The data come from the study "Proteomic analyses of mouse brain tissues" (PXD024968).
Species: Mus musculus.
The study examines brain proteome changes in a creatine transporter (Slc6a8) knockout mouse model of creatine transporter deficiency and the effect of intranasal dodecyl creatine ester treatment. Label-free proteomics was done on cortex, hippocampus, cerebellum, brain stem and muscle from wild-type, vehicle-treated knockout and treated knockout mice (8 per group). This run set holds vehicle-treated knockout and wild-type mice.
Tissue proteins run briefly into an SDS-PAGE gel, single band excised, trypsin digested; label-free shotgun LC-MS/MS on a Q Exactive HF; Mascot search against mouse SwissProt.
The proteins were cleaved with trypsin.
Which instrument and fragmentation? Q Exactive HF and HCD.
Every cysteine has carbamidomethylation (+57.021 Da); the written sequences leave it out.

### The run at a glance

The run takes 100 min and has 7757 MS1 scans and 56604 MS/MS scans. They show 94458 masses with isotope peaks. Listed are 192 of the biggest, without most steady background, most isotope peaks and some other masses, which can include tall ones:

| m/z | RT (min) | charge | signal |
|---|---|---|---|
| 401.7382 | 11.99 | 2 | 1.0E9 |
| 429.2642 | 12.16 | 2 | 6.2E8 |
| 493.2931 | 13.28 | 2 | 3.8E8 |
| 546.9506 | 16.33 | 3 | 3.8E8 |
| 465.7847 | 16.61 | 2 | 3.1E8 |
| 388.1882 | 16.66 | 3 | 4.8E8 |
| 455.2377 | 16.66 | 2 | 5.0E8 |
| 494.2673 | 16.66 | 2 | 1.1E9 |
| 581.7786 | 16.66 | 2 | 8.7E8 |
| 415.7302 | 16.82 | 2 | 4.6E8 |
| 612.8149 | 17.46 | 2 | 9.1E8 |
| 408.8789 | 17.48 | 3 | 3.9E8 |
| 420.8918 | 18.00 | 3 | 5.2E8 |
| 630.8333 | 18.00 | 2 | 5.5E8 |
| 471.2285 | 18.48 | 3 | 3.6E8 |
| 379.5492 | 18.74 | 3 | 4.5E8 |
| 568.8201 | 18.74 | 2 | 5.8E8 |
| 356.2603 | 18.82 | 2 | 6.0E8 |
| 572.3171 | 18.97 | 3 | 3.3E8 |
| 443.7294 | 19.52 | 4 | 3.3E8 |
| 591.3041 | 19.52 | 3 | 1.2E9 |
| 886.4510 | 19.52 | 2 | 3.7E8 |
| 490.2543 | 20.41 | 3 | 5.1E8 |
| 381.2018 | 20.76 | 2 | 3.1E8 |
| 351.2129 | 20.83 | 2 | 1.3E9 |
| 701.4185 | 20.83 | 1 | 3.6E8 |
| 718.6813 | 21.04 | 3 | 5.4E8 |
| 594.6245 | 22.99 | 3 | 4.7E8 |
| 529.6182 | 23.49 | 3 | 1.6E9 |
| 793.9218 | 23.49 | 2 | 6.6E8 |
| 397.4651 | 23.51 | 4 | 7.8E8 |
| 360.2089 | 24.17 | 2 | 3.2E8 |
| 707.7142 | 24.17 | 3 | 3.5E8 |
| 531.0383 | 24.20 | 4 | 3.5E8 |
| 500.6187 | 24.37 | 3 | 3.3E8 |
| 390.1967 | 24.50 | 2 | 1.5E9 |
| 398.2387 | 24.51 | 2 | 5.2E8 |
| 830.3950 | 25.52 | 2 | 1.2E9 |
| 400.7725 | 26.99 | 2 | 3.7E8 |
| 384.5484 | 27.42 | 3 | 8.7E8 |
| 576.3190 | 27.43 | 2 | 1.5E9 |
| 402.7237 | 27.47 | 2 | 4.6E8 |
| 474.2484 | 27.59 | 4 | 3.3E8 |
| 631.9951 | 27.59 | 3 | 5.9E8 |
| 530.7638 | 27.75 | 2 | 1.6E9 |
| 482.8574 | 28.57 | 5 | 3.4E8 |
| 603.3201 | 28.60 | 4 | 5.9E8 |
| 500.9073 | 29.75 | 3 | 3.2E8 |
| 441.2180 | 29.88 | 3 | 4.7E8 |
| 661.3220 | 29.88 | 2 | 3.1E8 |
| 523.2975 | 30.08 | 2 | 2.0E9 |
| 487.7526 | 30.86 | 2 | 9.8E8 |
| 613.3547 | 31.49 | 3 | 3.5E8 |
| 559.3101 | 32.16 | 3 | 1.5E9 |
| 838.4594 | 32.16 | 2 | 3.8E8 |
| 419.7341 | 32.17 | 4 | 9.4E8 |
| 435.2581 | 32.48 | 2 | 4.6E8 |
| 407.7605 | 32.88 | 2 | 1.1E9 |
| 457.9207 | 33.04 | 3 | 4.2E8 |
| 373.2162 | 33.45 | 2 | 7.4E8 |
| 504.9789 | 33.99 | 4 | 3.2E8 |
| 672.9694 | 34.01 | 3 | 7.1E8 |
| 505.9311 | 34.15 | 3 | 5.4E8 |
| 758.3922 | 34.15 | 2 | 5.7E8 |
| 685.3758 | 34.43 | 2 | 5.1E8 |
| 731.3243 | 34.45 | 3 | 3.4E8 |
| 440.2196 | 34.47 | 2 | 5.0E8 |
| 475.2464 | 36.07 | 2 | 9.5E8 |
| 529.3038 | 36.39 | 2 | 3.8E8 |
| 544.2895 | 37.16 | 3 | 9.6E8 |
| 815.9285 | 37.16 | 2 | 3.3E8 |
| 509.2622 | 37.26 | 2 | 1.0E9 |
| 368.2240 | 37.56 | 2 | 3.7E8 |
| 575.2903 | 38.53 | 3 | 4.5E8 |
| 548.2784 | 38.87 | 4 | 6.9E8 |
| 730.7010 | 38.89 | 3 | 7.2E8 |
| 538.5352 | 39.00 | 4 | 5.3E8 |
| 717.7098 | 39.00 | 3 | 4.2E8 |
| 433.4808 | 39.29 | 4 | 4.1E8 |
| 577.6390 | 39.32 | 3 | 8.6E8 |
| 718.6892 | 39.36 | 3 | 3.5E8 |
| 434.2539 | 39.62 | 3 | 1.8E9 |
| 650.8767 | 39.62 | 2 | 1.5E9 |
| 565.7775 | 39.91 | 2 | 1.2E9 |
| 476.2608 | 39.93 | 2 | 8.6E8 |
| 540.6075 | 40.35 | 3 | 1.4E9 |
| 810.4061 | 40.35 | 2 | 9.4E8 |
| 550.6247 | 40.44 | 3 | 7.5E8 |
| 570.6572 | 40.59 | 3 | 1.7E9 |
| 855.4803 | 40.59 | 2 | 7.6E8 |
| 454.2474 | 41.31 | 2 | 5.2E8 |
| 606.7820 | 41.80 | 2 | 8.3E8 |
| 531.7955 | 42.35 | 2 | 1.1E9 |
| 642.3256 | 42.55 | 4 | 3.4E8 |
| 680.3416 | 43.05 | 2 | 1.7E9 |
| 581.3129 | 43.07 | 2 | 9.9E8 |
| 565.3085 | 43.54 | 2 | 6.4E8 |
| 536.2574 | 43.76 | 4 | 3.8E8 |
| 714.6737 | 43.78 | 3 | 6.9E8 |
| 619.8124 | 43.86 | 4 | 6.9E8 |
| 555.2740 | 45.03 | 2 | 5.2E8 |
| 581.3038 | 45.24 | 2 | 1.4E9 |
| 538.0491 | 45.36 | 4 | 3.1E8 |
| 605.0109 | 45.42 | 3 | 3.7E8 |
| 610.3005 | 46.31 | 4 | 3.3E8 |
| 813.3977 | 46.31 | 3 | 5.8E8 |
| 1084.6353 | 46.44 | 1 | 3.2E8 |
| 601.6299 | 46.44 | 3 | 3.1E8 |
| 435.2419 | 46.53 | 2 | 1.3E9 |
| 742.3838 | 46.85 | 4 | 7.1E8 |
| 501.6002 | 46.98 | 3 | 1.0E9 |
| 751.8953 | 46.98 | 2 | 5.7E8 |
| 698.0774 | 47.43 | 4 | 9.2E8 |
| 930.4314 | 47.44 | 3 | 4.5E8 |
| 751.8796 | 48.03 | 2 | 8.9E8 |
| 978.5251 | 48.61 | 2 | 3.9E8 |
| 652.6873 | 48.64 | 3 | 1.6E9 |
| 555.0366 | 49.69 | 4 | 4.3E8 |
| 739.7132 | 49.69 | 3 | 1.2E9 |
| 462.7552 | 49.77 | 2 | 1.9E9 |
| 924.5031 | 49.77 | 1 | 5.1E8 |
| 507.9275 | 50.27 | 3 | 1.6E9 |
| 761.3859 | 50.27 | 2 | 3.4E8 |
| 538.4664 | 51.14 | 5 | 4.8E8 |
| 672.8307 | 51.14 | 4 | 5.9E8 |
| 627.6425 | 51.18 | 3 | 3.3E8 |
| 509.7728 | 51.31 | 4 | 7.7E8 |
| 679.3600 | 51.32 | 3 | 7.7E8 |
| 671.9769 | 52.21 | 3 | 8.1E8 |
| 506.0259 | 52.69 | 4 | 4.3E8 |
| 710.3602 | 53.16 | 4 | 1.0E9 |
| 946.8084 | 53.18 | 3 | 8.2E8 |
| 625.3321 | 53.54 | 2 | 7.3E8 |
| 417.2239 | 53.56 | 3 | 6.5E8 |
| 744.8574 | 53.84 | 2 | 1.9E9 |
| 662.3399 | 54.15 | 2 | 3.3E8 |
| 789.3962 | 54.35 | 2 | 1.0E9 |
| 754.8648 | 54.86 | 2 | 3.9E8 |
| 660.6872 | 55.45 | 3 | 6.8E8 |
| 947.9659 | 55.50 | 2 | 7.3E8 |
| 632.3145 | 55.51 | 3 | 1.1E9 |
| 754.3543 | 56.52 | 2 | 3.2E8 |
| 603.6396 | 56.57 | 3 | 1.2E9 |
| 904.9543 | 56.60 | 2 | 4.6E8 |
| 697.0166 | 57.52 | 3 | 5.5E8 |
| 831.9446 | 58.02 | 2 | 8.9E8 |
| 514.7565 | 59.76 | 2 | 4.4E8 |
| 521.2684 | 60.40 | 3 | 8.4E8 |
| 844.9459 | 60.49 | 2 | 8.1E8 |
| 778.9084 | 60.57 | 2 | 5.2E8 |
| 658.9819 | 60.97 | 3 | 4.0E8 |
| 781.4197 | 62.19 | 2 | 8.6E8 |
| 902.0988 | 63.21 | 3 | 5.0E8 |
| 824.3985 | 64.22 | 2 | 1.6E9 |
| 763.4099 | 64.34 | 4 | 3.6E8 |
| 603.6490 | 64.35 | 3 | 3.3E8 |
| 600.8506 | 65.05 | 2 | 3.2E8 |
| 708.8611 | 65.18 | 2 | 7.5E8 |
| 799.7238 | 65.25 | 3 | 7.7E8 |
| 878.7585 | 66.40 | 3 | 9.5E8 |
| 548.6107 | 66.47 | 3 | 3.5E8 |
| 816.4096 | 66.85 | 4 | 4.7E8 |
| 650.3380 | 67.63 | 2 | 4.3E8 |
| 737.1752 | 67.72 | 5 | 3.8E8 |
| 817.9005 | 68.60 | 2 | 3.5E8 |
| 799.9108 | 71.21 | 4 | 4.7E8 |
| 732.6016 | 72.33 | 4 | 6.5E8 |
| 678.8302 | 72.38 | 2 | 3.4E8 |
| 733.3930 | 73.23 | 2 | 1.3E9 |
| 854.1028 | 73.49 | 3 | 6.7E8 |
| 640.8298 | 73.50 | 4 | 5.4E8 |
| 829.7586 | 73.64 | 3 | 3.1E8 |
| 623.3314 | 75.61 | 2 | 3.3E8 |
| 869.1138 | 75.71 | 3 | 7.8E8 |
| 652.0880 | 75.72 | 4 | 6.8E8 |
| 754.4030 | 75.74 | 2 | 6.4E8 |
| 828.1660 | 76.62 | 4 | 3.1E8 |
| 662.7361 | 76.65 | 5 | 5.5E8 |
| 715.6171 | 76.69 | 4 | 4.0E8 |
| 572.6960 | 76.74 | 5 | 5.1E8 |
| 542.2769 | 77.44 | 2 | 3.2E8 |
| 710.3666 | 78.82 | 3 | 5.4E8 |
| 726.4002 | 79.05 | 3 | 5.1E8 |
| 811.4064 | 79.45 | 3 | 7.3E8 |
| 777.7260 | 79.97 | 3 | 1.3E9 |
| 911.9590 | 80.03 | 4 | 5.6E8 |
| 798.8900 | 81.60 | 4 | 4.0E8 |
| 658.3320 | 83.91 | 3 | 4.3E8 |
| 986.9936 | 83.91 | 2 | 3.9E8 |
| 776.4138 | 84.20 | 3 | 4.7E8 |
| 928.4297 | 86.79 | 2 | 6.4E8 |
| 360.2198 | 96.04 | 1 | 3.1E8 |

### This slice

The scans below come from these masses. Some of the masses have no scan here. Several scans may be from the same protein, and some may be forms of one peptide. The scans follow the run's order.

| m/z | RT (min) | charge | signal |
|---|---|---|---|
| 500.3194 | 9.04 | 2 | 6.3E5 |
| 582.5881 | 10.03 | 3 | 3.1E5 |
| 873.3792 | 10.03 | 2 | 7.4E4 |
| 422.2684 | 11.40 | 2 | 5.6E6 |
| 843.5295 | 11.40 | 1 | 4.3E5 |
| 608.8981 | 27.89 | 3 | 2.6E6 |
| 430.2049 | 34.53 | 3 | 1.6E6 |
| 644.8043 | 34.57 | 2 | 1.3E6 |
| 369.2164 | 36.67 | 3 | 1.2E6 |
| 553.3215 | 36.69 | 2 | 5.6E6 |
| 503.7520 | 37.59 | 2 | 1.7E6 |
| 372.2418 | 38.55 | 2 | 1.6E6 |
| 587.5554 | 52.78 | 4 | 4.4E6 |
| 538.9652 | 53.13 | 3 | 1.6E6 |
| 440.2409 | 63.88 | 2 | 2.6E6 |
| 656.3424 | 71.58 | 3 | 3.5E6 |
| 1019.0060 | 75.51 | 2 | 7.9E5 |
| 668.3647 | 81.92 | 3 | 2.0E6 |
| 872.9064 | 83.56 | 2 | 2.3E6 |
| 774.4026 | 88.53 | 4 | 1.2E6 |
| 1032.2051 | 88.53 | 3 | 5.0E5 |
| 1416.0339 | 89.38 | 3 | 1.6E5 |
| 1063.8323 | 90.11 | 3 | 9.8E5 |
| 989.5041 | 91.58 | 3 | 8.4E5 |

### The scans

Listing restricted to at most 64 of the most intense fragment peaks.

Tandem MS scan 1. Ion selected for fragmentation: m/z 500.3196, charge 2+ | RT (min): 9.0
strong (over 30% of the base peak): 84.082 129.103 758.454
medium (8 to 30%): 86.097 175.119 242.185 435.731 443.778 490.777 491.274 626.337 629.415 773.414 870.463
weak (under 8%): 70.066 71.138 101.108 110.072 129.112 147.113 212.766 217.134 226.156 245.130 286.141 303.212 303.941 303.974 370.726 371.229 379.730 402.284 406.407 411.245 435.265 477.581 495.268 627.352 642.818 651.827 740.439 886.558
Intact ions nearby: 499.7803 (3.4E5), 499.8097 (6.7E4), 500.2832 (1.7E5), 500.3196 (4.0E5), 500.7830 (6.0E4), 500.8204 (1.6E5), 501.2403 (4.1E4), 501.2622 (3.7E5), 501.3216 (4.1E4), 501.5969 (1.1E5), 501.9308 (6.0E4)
Fragment matches: 84.082: immonium K-NH3 | 86.097: immonium L/I | 101.108: immonium K | 129.112: immonium R | 175.119: y1 | 242.185: b2 | 303.212: y2 | 370.726: y6-H2O++ | 371.229: b3 | 379.730: y6++ | 402.284: y3 | 435.265: y7-NH3++ | 443.778: y7++ | 629.415: y5 | 740.439: y6-H2O | 758.454: y6 | 886.558: y7
Possible sequences: {"LKEQVVKR": 0.99}
Source protein: Aldo-keto reductase family 1 member B1 (Akr1b1, P45376)

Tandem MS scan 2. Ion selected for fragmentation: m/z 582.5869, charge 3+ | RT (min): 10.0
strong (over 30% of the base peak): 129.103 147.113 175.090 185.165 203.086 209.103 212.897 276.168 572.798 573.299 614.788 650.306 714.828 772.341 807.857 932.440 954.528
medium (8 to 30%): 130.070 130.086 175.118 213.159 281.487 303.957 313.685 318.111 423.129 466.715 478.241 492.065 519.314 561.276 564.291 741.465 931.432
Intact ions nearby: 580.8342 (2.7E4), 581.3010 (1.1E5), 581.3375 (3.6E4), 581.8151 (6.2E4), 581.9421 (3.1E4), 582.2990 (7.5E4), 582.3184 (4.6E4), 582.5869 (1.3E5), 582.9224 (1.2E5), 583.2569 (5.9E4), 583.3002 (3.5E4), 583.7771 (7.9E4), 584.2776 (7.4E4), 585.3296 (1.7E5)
Fragment matches: 175.090: a2 | 175.118: y1 | 203.086: b2 | 209.103: internal AH | 276.168: y2 | 318.111: b3 | 478.241: y8++ | 614.788: y11++ | 650.306: y12++ | 714.828: y13++ | 772.341: y14++ | 807.857: y15++
Possible sequences: {"MADEAGSEAHREGETR": 0.99}
Source protein: Fibrinogen alpha chain (Fga, E9PV24)

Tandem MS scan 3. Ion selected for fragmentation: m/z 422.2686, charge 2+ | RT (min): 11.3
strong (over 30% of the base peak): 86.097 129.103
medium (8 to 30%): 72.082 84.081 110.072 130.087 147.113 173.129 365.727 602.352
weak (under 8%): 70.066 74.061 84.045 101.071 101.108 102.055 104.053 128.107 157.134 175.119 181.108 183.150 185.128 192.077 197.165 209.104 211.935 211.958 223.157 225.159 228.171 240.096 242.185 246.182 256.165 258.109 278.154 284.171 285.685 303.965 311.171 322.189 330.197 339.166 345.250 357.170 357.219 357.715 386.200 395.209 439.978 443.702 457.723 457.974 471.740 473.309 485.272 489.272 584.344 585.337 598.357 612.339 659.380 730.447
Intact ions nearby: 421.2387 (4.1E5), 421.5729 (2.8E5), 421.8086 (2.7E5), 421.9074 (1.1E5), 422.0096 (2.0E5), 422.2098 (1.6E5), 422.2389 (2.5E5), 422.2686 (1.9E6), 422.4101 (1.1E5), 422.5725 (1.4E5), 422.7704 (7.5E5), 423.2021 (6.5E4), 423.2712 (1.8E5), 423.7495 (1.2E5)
Compared with scan 1, the neutral mass is about 156.10 Da lighter. Recurring here: scan 1's b2. Shifted by that mass: scan 1's y2 to 147.113 (y1 here), y3 to 246.182 (y2 here), y5 to 473.309 (y4 here), y6 to 602.352 (y5 here), y7 to 730.447 (y6 here).
Fragment matches: 72.082: immonium V | 84.045: immonium E-H2O | 84.081: immonium K-NH3 | 86.097: immonium L/I | 101.071: immonium Q | 101.108: immonium K | 102.055: immonium E | 129.103: y1-H2O | 130.087: y1-NH3 | 147.113: y1 | 225.159: b2-NH3 | 228.171: y2-H2O | 242.185: b2 | 246.182: y2 | 345.250: y3 | 365.727: y6++ | 473.309: y4 | 485.272: internal KEQV | 584.344: y5-H2O | 598.357: b5 | 602.352: y5 | 730.447: y6
Possible sequences: {"LKEQVVK": 0.99}
Source protein: Aldo-keto reductase family 1 member B1 (Akr1b1, P45376)

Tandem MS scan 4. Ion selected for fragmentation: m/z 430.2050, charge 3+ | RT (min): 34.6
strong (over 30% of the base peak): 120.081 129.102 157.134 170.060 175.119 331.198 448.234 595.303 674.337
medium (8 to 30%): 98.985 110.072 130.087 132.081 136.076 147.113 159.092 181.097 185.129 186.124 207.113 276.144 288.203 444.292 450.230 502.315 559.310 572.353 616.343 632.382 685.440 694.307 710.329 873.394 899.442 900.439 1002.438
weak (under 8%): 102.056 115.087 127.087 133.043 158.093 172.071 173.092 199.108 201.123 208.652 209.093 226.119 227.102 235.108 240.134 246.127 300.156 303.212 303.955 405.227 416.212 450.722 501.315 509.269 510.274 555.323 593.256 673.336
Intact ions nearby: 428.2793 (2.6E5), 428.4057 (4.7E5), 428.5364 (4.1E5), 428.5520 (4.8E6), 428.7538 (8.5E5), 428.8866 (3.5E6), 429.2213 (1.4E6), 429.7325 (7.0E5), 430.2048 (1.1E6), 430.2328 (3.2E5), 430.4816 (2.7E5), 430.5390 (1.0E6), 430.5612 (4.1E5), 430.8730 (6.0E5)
Fragment matches: 102.056: immonium E | 120.081: immonium F | 133.043: immonium C(cam) | 136.076: immonium Y | 158.093: y1-NH3 | 175.119: y1 | 288.203: y2 | 416.212: b4 | 448.234: y3 | 595.303: y4 | 694.307: b6 | 710.329: y5 | 873.394: y6 | 1002.438: y7
Possible sequences: {"TGKEYDFCIR": 0.99}
Source protein: Myomesin-3 (Myom3, A2ABU4)
Likely also present: ALDLDPSK/2 at m/z 429.73, with 147.113: y1 | 185.129: b2 | 300.156: b3 | 331.198: y3 | 559.310: y5 | 674.337: y6

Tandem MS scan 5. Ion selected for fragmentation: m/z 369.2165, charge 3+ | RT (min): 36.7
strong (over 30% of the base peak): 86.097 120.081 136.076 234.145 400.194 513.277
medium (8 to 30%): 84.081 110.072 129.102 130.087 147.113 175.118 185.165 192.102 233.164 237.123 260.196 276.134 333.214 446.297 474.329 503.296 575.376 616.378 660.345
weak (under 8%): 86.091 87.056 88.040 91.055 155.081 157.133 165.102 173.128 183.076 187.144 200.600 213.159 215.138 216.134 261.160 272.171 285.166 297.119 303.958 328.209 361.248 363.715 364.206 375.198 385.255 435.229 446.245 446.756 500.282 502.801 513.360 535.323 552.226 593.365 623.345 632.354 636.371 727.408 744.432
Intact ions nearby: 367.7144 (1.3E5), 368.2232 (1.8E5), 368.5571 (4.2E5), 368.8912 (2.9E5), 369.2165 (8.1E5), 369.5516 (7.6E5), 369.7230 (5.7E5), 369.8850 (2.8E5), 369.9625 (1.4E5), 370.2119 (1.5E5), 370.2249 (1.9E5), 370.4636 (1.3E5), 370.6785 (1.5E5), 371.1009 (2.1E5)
Fragment matches: 84.081: immonium K-NH3 | 86.097: immonium L/I | 88.040: immonium D | 120.081: immonium F | 129.102: y1-H2O | 130.087: y1-NH3 | 147.113: y1 | 185.165: internal IV-CO | 200.600: b3++ | 213.159: internal IV | 215.138: y4-NH3++ | 216.134: y2-H2O | 233.164: internal LF-CO | 234.145: y2 | 261.160: internal LF | 285.166: b2 | 333.214: y3 | 400.194: b3 | 446.297: y4 | 513.277: b4 | 593.365: y5 | 632.354: a5 | 660.345: b5
Possible sequences: {"RQDLFIVSK": 0.99}
Source protein: Aldo-keto reductase family 1 member B1 (Akr1b1, P45376)

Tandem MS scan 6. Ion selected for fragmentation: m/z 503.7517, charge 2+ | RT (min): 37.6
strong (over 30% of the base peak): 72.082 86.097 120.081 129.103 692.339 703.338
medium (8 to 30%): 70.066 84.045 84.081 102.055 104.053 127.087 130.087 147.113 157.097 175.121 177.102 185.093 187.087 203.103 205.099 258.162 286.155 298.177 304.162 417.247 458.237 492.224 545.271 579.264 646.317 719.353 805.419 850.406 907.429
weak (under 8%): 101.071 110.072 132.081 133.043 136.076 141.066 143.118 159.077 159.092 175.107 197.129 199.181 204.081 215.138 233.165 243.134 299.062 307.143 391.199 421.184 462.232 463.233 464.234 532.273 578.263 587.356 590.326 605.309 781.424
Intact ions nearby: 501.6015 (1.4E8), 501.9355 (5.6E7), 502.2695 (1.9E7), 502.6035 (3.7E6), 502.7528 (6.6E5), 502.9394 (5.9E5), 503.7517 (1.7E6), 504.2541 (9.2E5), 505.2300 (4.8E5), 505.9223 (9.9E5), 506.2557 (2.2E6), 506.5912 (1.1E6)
Fragment matches: 72.082: immonium V | 84.045: immonium E-H2O | 86.097: immonium L/I | 102.055: immonium E | 120.081: immonium F | 129.103: a2 | 157.097: b2 | 175.121: y1 | 177.102: internal GF-CO | 205.099: internal GF | 215.138: internal LE-CO | 243.134: internal LE | 286.155: b3-H2O | 417.247: y3 | 532.273: y4 | 646.317: y5 | 703.338: b7 | 850.406: y7 | 907.429: y8
Possible sequences: {"VGFGNDLER": 0.99}
Source protein: Myomesin-3 (Myom3, A2ABU4)

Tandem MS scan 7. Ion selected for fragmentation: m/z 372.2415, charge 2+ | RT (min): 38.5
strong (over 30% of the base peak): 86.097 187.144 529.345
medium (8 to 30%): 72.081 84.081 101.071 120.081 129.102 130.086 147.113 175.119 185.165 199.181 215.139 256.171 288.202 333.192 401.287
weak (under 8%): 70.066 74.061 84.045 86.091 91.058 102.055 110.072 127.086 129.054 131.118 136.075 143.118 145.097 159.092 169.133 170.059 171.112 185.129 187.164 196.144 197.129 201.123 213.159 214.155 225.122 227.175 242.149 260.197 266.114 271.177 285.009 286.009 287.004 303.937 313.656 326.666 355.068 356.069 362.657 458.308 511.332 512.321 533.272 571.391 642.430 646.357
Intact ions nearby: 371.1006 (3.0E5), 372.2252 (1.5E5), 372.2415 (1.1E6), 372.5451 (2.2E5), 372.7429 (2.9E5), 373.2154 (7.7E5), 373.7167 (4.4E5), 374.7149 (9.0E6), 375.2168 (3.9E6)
Fragment matches: -
Possible sequences: no peptide assigned

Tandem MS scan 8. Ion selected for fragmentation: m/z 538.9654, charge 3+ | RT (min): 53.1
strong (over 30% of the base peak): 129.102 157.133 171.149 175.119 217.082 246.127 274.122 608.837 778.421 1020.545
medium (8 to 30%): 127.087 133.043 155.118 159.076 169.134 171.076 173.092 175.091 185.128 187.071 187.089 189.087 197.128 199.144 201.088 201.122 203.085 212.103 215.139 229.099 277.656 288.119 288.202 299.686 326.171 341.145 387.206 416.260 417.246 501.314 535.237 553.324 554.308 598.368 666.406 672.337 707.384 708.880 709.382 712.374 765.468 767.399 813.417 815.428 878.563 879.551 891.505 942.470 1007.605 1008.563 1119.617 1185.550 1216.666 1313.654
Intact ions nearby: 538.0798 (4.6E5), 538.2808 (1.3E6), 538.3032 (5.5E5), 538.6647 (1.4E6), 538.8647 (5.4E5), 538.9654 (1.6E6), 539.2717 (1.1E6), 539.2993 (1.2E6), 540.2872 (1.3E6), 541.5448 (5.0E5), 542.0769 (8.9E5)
Fragment matches: 129.102: y1-H2O | 171.149: a2 | 199.144: b2 | 326.171: internal EPV | 608.837: y10++ | 707.384: y5 | 708.880: y12++ | 709.382: y12++ 13C | 778.421: y6 | 891.505: y7 | 1020.545: y8 | 1119.617: y9 | 1216.666: y10
Possible sequences: {"VVAEPVELAQEFRK": 0.99}
Source protein: NADH dehydrogenase [ubiquinone] iron-sulfur protein 3, mitochondrial (Ndufs3, Q9DCT2)

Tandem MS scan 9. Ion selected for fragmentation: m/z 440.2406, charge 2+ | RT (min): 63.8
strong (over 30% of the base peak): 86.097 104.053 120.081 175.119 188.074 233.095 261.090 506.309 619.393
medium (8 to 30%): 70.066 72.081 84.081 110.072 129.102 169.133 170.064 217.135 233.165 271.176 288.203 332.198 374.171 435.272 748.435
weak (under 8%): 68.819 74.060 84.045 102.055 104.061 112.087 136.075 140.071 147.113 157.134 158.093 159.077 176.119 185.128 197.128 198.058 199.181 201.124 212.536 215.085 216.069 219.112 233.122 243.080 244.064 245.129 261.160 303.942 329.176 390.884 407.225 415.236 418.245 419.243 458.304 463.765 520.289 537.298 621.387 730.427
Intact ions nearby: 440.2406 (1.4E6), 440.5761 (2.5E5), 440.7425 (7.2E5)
Fragment matches: 84.045: immonium E-H2O | 86.097: immonium L/I | 102.055: immonium E | 104.053: immonium M | 112.087: immonium R-NH3 | 120.081: immonium F | 157.134: internal LA-CO | 158.093: y1-NH3 | 175.119: y1 | 185.128: internal LA | 219.112: internal AF | 233.095: a2 | 233.165: internal FL-CO | 243.080: b2-H2O | 261.090: b2 | 261.160: internal FL | 271.176: y2-NH3 | 288.203: y2 | 332.198: internal LAF | 374.171: b3 | 418.245: y3-NH3 | 435.272: y3 | 506.309: y4 | 619.393: y5 | 730.427: y6-H2O | 748.435: y6
Possible sequences: {"MELAFLR": 0.99}
Source protein: Myomesin-3 (Myom3, A2ABU4)

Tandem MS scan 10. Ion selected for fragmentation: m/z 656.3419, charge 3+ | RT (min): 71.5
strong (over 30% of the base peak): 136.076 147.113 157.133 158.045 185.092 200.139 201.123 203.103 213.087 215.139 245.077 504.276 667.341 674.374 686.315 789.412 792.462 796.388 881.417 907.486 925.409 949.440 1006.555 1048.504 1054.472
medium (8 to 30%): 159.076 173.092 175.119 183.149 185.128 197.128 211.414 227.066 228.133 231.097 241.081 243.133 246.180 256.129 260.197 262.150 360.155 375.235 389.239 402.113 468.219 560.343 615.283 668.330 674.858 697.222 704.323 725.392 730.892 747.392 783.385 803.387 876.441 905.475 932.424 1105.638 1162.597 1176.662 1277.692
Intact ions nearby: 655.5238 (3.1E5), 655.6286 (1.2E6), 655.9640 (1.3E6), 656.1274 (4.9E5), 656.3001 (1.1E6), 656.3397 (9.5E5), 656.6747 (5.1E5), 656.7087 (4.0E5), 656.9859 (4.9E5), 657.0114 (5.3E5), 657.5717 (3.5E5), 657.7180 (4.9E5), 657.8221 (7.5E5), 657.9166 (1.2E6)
Fragment matches: 147.113: y1 | 159.076: b2 | 228.133: a3 | 256.129: b3 | 260.197: y2 | 360.155: internal PDF | 389.239: y3 | 792.462: y7 | 907.486: y8 | 1006.555: y9 | 1176.662: y11
Possible sequences: {"SAPDFTATAVVDGAFKEIK": 0.99}
Source protein: Peroxiredoxin-2 (Prdx2, Q61171)

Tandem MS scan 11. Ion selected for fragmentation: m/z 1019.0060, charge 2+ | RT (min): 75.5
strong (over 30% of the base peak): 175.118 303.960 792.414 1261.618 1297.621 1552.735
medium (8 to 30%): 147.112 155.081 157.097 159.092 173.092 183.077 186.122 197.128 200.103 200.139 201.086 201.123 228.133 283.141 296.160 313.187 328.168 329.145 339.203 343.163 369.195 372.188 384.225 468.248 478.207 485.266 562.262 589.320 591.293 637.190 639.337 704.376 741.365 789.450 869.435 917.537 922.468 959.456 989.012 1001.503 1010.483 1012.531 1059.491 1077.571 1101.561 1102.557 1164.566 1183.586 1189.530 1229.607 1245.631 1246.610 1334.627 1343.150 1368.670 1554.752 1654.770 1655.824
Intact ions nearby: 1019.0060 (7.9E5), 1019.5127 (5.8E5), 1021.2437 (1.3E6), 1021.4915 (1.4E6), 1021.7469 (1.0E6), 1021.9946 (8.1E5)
Fragment matches: 147.112: y1 | 183.077: b2-NH3 | 186.122: y2-H2O | 200.103: b2 | 296.160: b3-NH3 | 313.187: b3 | 384.225: b4 | 468.248: b5-NH3 | 478.207: y4 | 485.266: b5 | 591.293: y5 | 704.376: y6 | 922.468: y8 | 1010.483: precursor-NH3++ | 1297.621: y11 | 1368.670: y12 | 1552.735: y14 | 1655.824: b16-H2O
Possible sequences: {"QALATPSAPYDFALLNCGK": 0.99}
Source protein: Myomesin-3 (Myom3, A2ABU4)

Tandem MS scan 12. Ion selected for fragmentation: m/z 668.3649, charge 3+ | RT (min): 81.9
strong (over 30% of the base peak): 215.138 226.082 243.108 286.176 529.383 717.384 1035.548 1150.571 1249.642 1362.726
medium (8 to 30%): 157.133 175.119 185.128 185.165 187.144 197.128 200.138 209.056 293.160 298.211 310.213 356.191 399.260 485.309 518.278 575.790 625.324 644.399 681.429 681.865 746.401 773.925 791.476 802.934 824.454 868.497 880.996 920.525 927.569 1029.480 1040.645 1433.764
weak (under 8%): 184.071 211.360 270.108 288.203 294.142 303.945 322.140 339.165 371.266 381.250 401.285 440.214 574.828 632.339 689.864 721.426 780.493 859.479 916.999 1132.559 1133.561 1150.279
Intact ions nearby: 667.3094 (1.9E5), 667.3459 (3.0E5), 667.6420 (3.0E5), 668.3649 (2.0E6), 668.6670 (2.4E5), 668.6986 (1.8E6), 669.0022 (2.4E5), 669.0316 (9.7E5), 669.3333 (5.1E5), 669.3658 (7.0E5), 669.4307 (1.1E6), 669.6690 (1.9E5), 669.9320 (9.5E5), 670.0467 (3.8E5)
Fragment matches: 157.133: internal LA-CO | 175.119: y1 | 185.128: internal LA | 187.144: internal IT-CO | 197.128: internal IT-H2O | 215.138: internal IT | 226.082: b2-NH3 | 243.108: b2 | 286.176: internal TLA | 288.203: y2 | 298.211: internal LAL | 339.165: b3-NH3 | 356.191: b3 | 399.260: internal ITLA | 401.285: y3 | 440.214: b4-NH3 | 518.278: y8++ | 529.383: y4 | 575.790: y9++ | 625.324: y10++ | 681.865: y11++ | 717.384: y12++ | 773.925: y13++ | 791.476: y6 | 824.454: y14++ | 880.996: y15++ | 920.525: y7 | 1035.548: y8 | 1132.559: y9-H2O | 1133.561: y9-H2O 13C | 1150.571: y9 | 1249.642: y10 | 1362.726: y11 | 1433.764: y12
Possible sequences: {"NQITLALVDDEFDKLLR": 0.99}
Source protein: Myomesin-3 (Myom3, A2ABU4)

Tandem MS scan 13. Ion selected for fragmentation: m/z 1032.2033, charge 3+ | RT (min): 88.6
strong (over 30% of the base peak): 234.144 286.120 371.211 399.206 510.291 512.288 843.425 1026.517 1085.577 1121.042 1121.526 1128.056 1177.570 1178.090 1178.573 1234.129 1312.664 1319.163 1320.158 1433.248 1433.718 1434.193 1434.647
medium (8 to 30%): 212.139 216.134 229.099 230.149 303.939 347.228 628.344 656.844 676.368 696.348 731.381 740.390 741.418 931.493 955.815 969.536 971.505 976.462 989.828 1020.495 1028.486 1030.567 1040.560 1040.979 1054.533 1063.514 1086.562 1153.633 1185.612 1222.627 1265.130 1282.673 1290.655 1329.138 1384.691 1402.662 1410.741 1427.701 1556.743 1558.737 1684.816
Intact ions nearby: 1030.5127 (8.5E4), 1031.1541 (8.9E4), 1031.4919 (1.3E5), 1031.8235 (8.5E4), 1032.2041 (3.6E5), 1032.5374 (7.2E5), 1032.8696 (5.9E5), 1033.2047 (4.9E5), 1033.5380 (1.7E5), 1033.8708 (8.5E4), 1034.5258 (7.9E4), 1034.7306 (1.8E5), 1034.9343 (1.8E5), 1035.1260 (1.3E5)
Fragment matches: 212.139: b2-H2O | 216.134: y2-H2O | 229.099: internal PM | 230.149: b2 | 234.144: y2 | 286.120: internal PMG | 347.228: y3 | 371.211: b7++ | 399.206: internal PMGI | 510.291: y4 | 512.288: b10-NH3++ | 628.344: b6 | 656.844: y11++ | 696.348: y6 | 741.418: b7 | 843.425: y7 | 955.815: y25+++ | 969.536: b9 | 971.505: y8 | 1026.517: precursor-NH3+++ | 1040.560: b10 | 1054.533: y18-H2O++ | 1063.514: y18++ | 1085.577: y9 | 1121.042: y19++ | 1177.570: y20++ | 1234.129: y21++ | 1282.673: b12 | 1290.655: y22++ | 1312.664: y11 | 1319.163: y23++ | 1384.691: y24++ | 1410.741: b13 | 1427.701: y12 | 1433.248: y25++ | 1556.743: y13 | 1684.816: y14
Possible sequences: {"KTPMGIILDALEQQEDNINKFADYISK": 0.90}
Source protein: PRA1 family protein 3 (Arl6ip5, Q8R5J9)

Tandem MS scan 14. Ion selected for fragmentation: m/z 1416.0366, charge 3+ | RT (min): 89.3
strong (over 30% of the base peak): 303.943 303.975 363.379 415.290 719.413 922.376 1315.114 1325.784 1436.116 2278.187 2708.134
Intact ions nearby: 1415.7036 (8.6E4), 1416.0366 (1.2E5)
Fragment matches: 719.413: y13++ | 2278.187: b20
Possible sequences: {"ILENWLKVKFTGDDSM[+15.9949]VGDIGDN[+0.9840]AGDIQTLSVFNTLSSK selected as M+1": 0.15, "ILENWLKVKFTGDDSM[+15.9949]VGDIGDNAGDIQTLSVFN[+0.9840]TLSSK selected as M+1": 0.15, "ILEN[+0.9840]WLKVKFTGDDSM[+15.9949]VGDIGDNAGDIQTLSVFNTLSSK selected as M+1": 0.15, "ILENWLKVKFTGDDSM[+15.9949]VGDIGDNAGDIQTLSVFNTLSSK selected as M+2": 0.10}
Deamidation and a 13C precursor both add about 1 Da.
Source protein: Germinal-center associated nuclear protein (Mcm3ap, Q9WUU9), if the peptide is right

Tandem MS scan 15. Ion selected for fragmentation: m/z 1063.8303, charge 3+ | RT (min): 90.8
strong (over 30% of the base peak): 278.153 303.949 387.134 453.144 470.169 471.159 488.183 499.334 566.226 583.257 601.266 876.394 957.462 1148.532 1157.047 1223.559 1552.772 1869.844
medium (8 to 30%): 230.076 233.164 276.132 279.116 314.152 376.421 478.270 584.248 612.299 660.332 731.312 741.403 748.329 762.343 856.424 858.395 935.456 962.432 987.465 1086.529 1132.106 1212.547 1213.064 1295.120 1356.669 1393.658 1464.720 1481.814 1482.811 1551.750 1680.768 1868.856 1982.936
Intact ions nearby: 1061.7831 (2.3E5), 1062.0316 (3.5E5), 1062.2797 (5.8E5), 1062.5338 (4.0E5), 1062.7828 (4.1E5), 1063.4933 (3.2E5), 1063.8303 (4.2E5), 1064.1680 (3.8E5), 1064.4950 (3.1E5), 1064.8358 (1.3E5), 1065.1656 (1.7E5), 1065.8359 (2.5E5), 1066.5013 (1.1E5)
Fragment matches: -
Possible sequences: unknown

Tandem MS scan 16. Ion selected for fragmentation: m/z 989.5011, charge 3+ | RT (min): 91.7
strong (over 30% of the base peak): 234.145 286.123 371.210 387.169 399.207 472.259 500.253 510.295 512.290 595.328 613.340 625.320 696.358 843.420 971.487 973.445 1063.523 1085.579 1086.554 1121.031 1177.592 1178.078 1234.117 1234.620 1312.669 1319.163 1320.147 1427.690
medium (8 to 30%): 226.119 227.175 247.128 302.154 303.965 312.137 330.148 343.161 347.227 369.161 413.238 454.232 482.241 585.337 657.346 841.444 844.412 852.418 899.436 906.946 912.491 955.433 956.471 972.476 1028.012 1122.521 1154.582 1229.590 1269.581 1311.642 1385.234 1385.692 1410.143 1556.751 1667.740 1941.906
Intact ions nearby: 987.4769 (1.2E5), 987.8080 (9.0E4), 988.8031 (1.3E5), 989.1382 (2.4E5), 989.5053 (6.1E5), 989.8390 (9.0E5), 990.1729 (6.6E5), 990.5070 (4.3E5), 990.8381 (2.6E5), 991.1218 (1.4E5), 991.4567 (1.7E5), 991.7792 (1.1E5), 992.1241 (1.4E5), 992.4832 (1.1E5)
Compared with scan 13, this peptide measures about 128.11 Da lighter. The peaks in common include scan 13's y11, y12, y13, y18++, y19++, y20++, y21++ and y23++. Moved by the same mass: that scan's b9 to 841.444 (b8 here).
Fragment matches: 227.175: internal II | 234.145: y2 | 286.123: internal PMG | 302.154: a3 | 312.137: b3-H2O | 330.148: b3 | 343.161: internal DNI | 347.227: y3 | 369.161: b4-H2O | 387.169: b4 | 399.207: internal PMGI | 413.238: internal ILDA | 472.259: a5 | 482.241: b5-H2O | 500.253: b5 | 510.295: y4 | 512.290: internal PMGII | 595.328: b6-H2O | 613.340: b6 | 625.320: y5 | 696.358: y6 | 841.444: b8 | 843.420: y7 | 906.946: y15++ | 912.491: b9 | 1028.012: y17++ | 1063.523: y18++ | 1085.579: y9 | 1121.031: y19++ | 1177.592: y20++ | 1234.117: y21++ | 1234.620: y21++ 13C | 1312.669: y11 | 1319.163: y23++ | 1427.690: y12 | 1556.751: y13 | 1941.906: y16
Possible sequences: {"TPMGIILDALEQQEDNINKFADYISK": 0.99}
Source protein: PRA1 family protein 3 (Arl6ip5, Q8R5J9)

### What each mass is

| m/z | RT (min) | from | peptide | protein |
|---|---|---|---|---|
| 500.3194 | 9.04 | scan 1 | LKEQVVKR | Akr1b1 |
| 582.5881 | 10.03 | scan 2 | MADEAGSEAHREGETR | Fga |
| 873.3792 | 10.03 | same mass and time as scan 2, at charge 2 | MADEAGSEAHREGETR | Fga |
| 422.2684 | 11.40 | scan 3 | LKEQVVK | Akr1b1 |
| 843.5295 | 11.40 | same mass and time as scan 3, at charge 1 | LKEQVVK | Akr1b1 |
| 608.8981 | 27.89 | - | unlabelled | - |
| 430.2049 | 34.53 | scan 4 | TGKEYDFCIR | Myom3 |
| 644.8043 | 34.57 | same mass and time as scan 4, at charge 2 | TGKEYDFCIR | Myom3 |
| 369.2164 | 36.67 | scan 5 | RQDLFIVSK | Akr1b1 |
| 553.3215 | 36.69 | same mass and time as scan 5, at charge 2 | RQDLFIVSK | Akr1b1 |
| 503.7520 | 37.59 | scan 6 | VGFGNDLER | Myom3 |
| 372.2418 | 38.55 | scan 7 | unlabelled | - |
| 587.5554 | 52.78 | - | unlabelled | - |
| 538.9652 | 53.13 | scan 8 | VVAEPVELAQEFRK | Ndufs3 |
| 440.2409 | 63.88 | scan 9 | MELAFLR | Myom3 |
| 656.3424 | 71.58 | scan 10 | SAPDFTATAVVDGAFKEIK | Prdx2 |
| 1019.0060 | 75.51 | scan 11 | QALATPSAPYDFALLNCGK | Myom3 |
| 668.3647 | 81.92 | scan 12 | NQITLALVDDEFDKLLR | Myom3 |
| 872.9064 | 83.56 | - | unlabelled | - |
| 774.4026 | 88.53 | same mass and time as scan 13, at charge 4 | KTPMGIILDALEQQEDNINKFADYISK | Arl6ip5 |
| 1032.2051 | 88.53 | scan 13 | KTPMGIILDALEQQEDNINKFADYISK | Arl6ip5 |
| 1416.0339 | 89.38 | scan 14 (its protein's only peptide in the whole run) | ILENWLKVKFTGDDSM[+15.9949]VGDIGDN[+0.9840]AGDIQTLSVFNTLSSK selected as M+1 (only a guess) | Mcm3ap, if the peptide is right (rests on one peptide) |
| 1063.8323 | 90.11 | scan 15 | unlabelled | - |
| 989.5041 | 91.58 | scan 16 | TPMGIILDALEQQEDNINKFADYISK | Arl6ip5 |

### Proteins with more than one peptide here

- Scans 1, 3 and 5: 3 peptides of Aldo-keto reductase family 1 member B1 (Akr1b1, P45376). These scans cover residues 63-78 of its 316 residues.
- Scans 4, 6, 9, 11 and 12: 5 peptides of Myomesin-3 (Myom3, A2ABU4). These scans cover residues 102-117, 667-676, 697-715 and 1091-1107 of its 1439 residues.
- Scans 13 and 16: 2 peptides of PRA1 family protein 3 (Arl6ip5, Q8R5J9). These scans cover residues 159-185 of its 188 residues.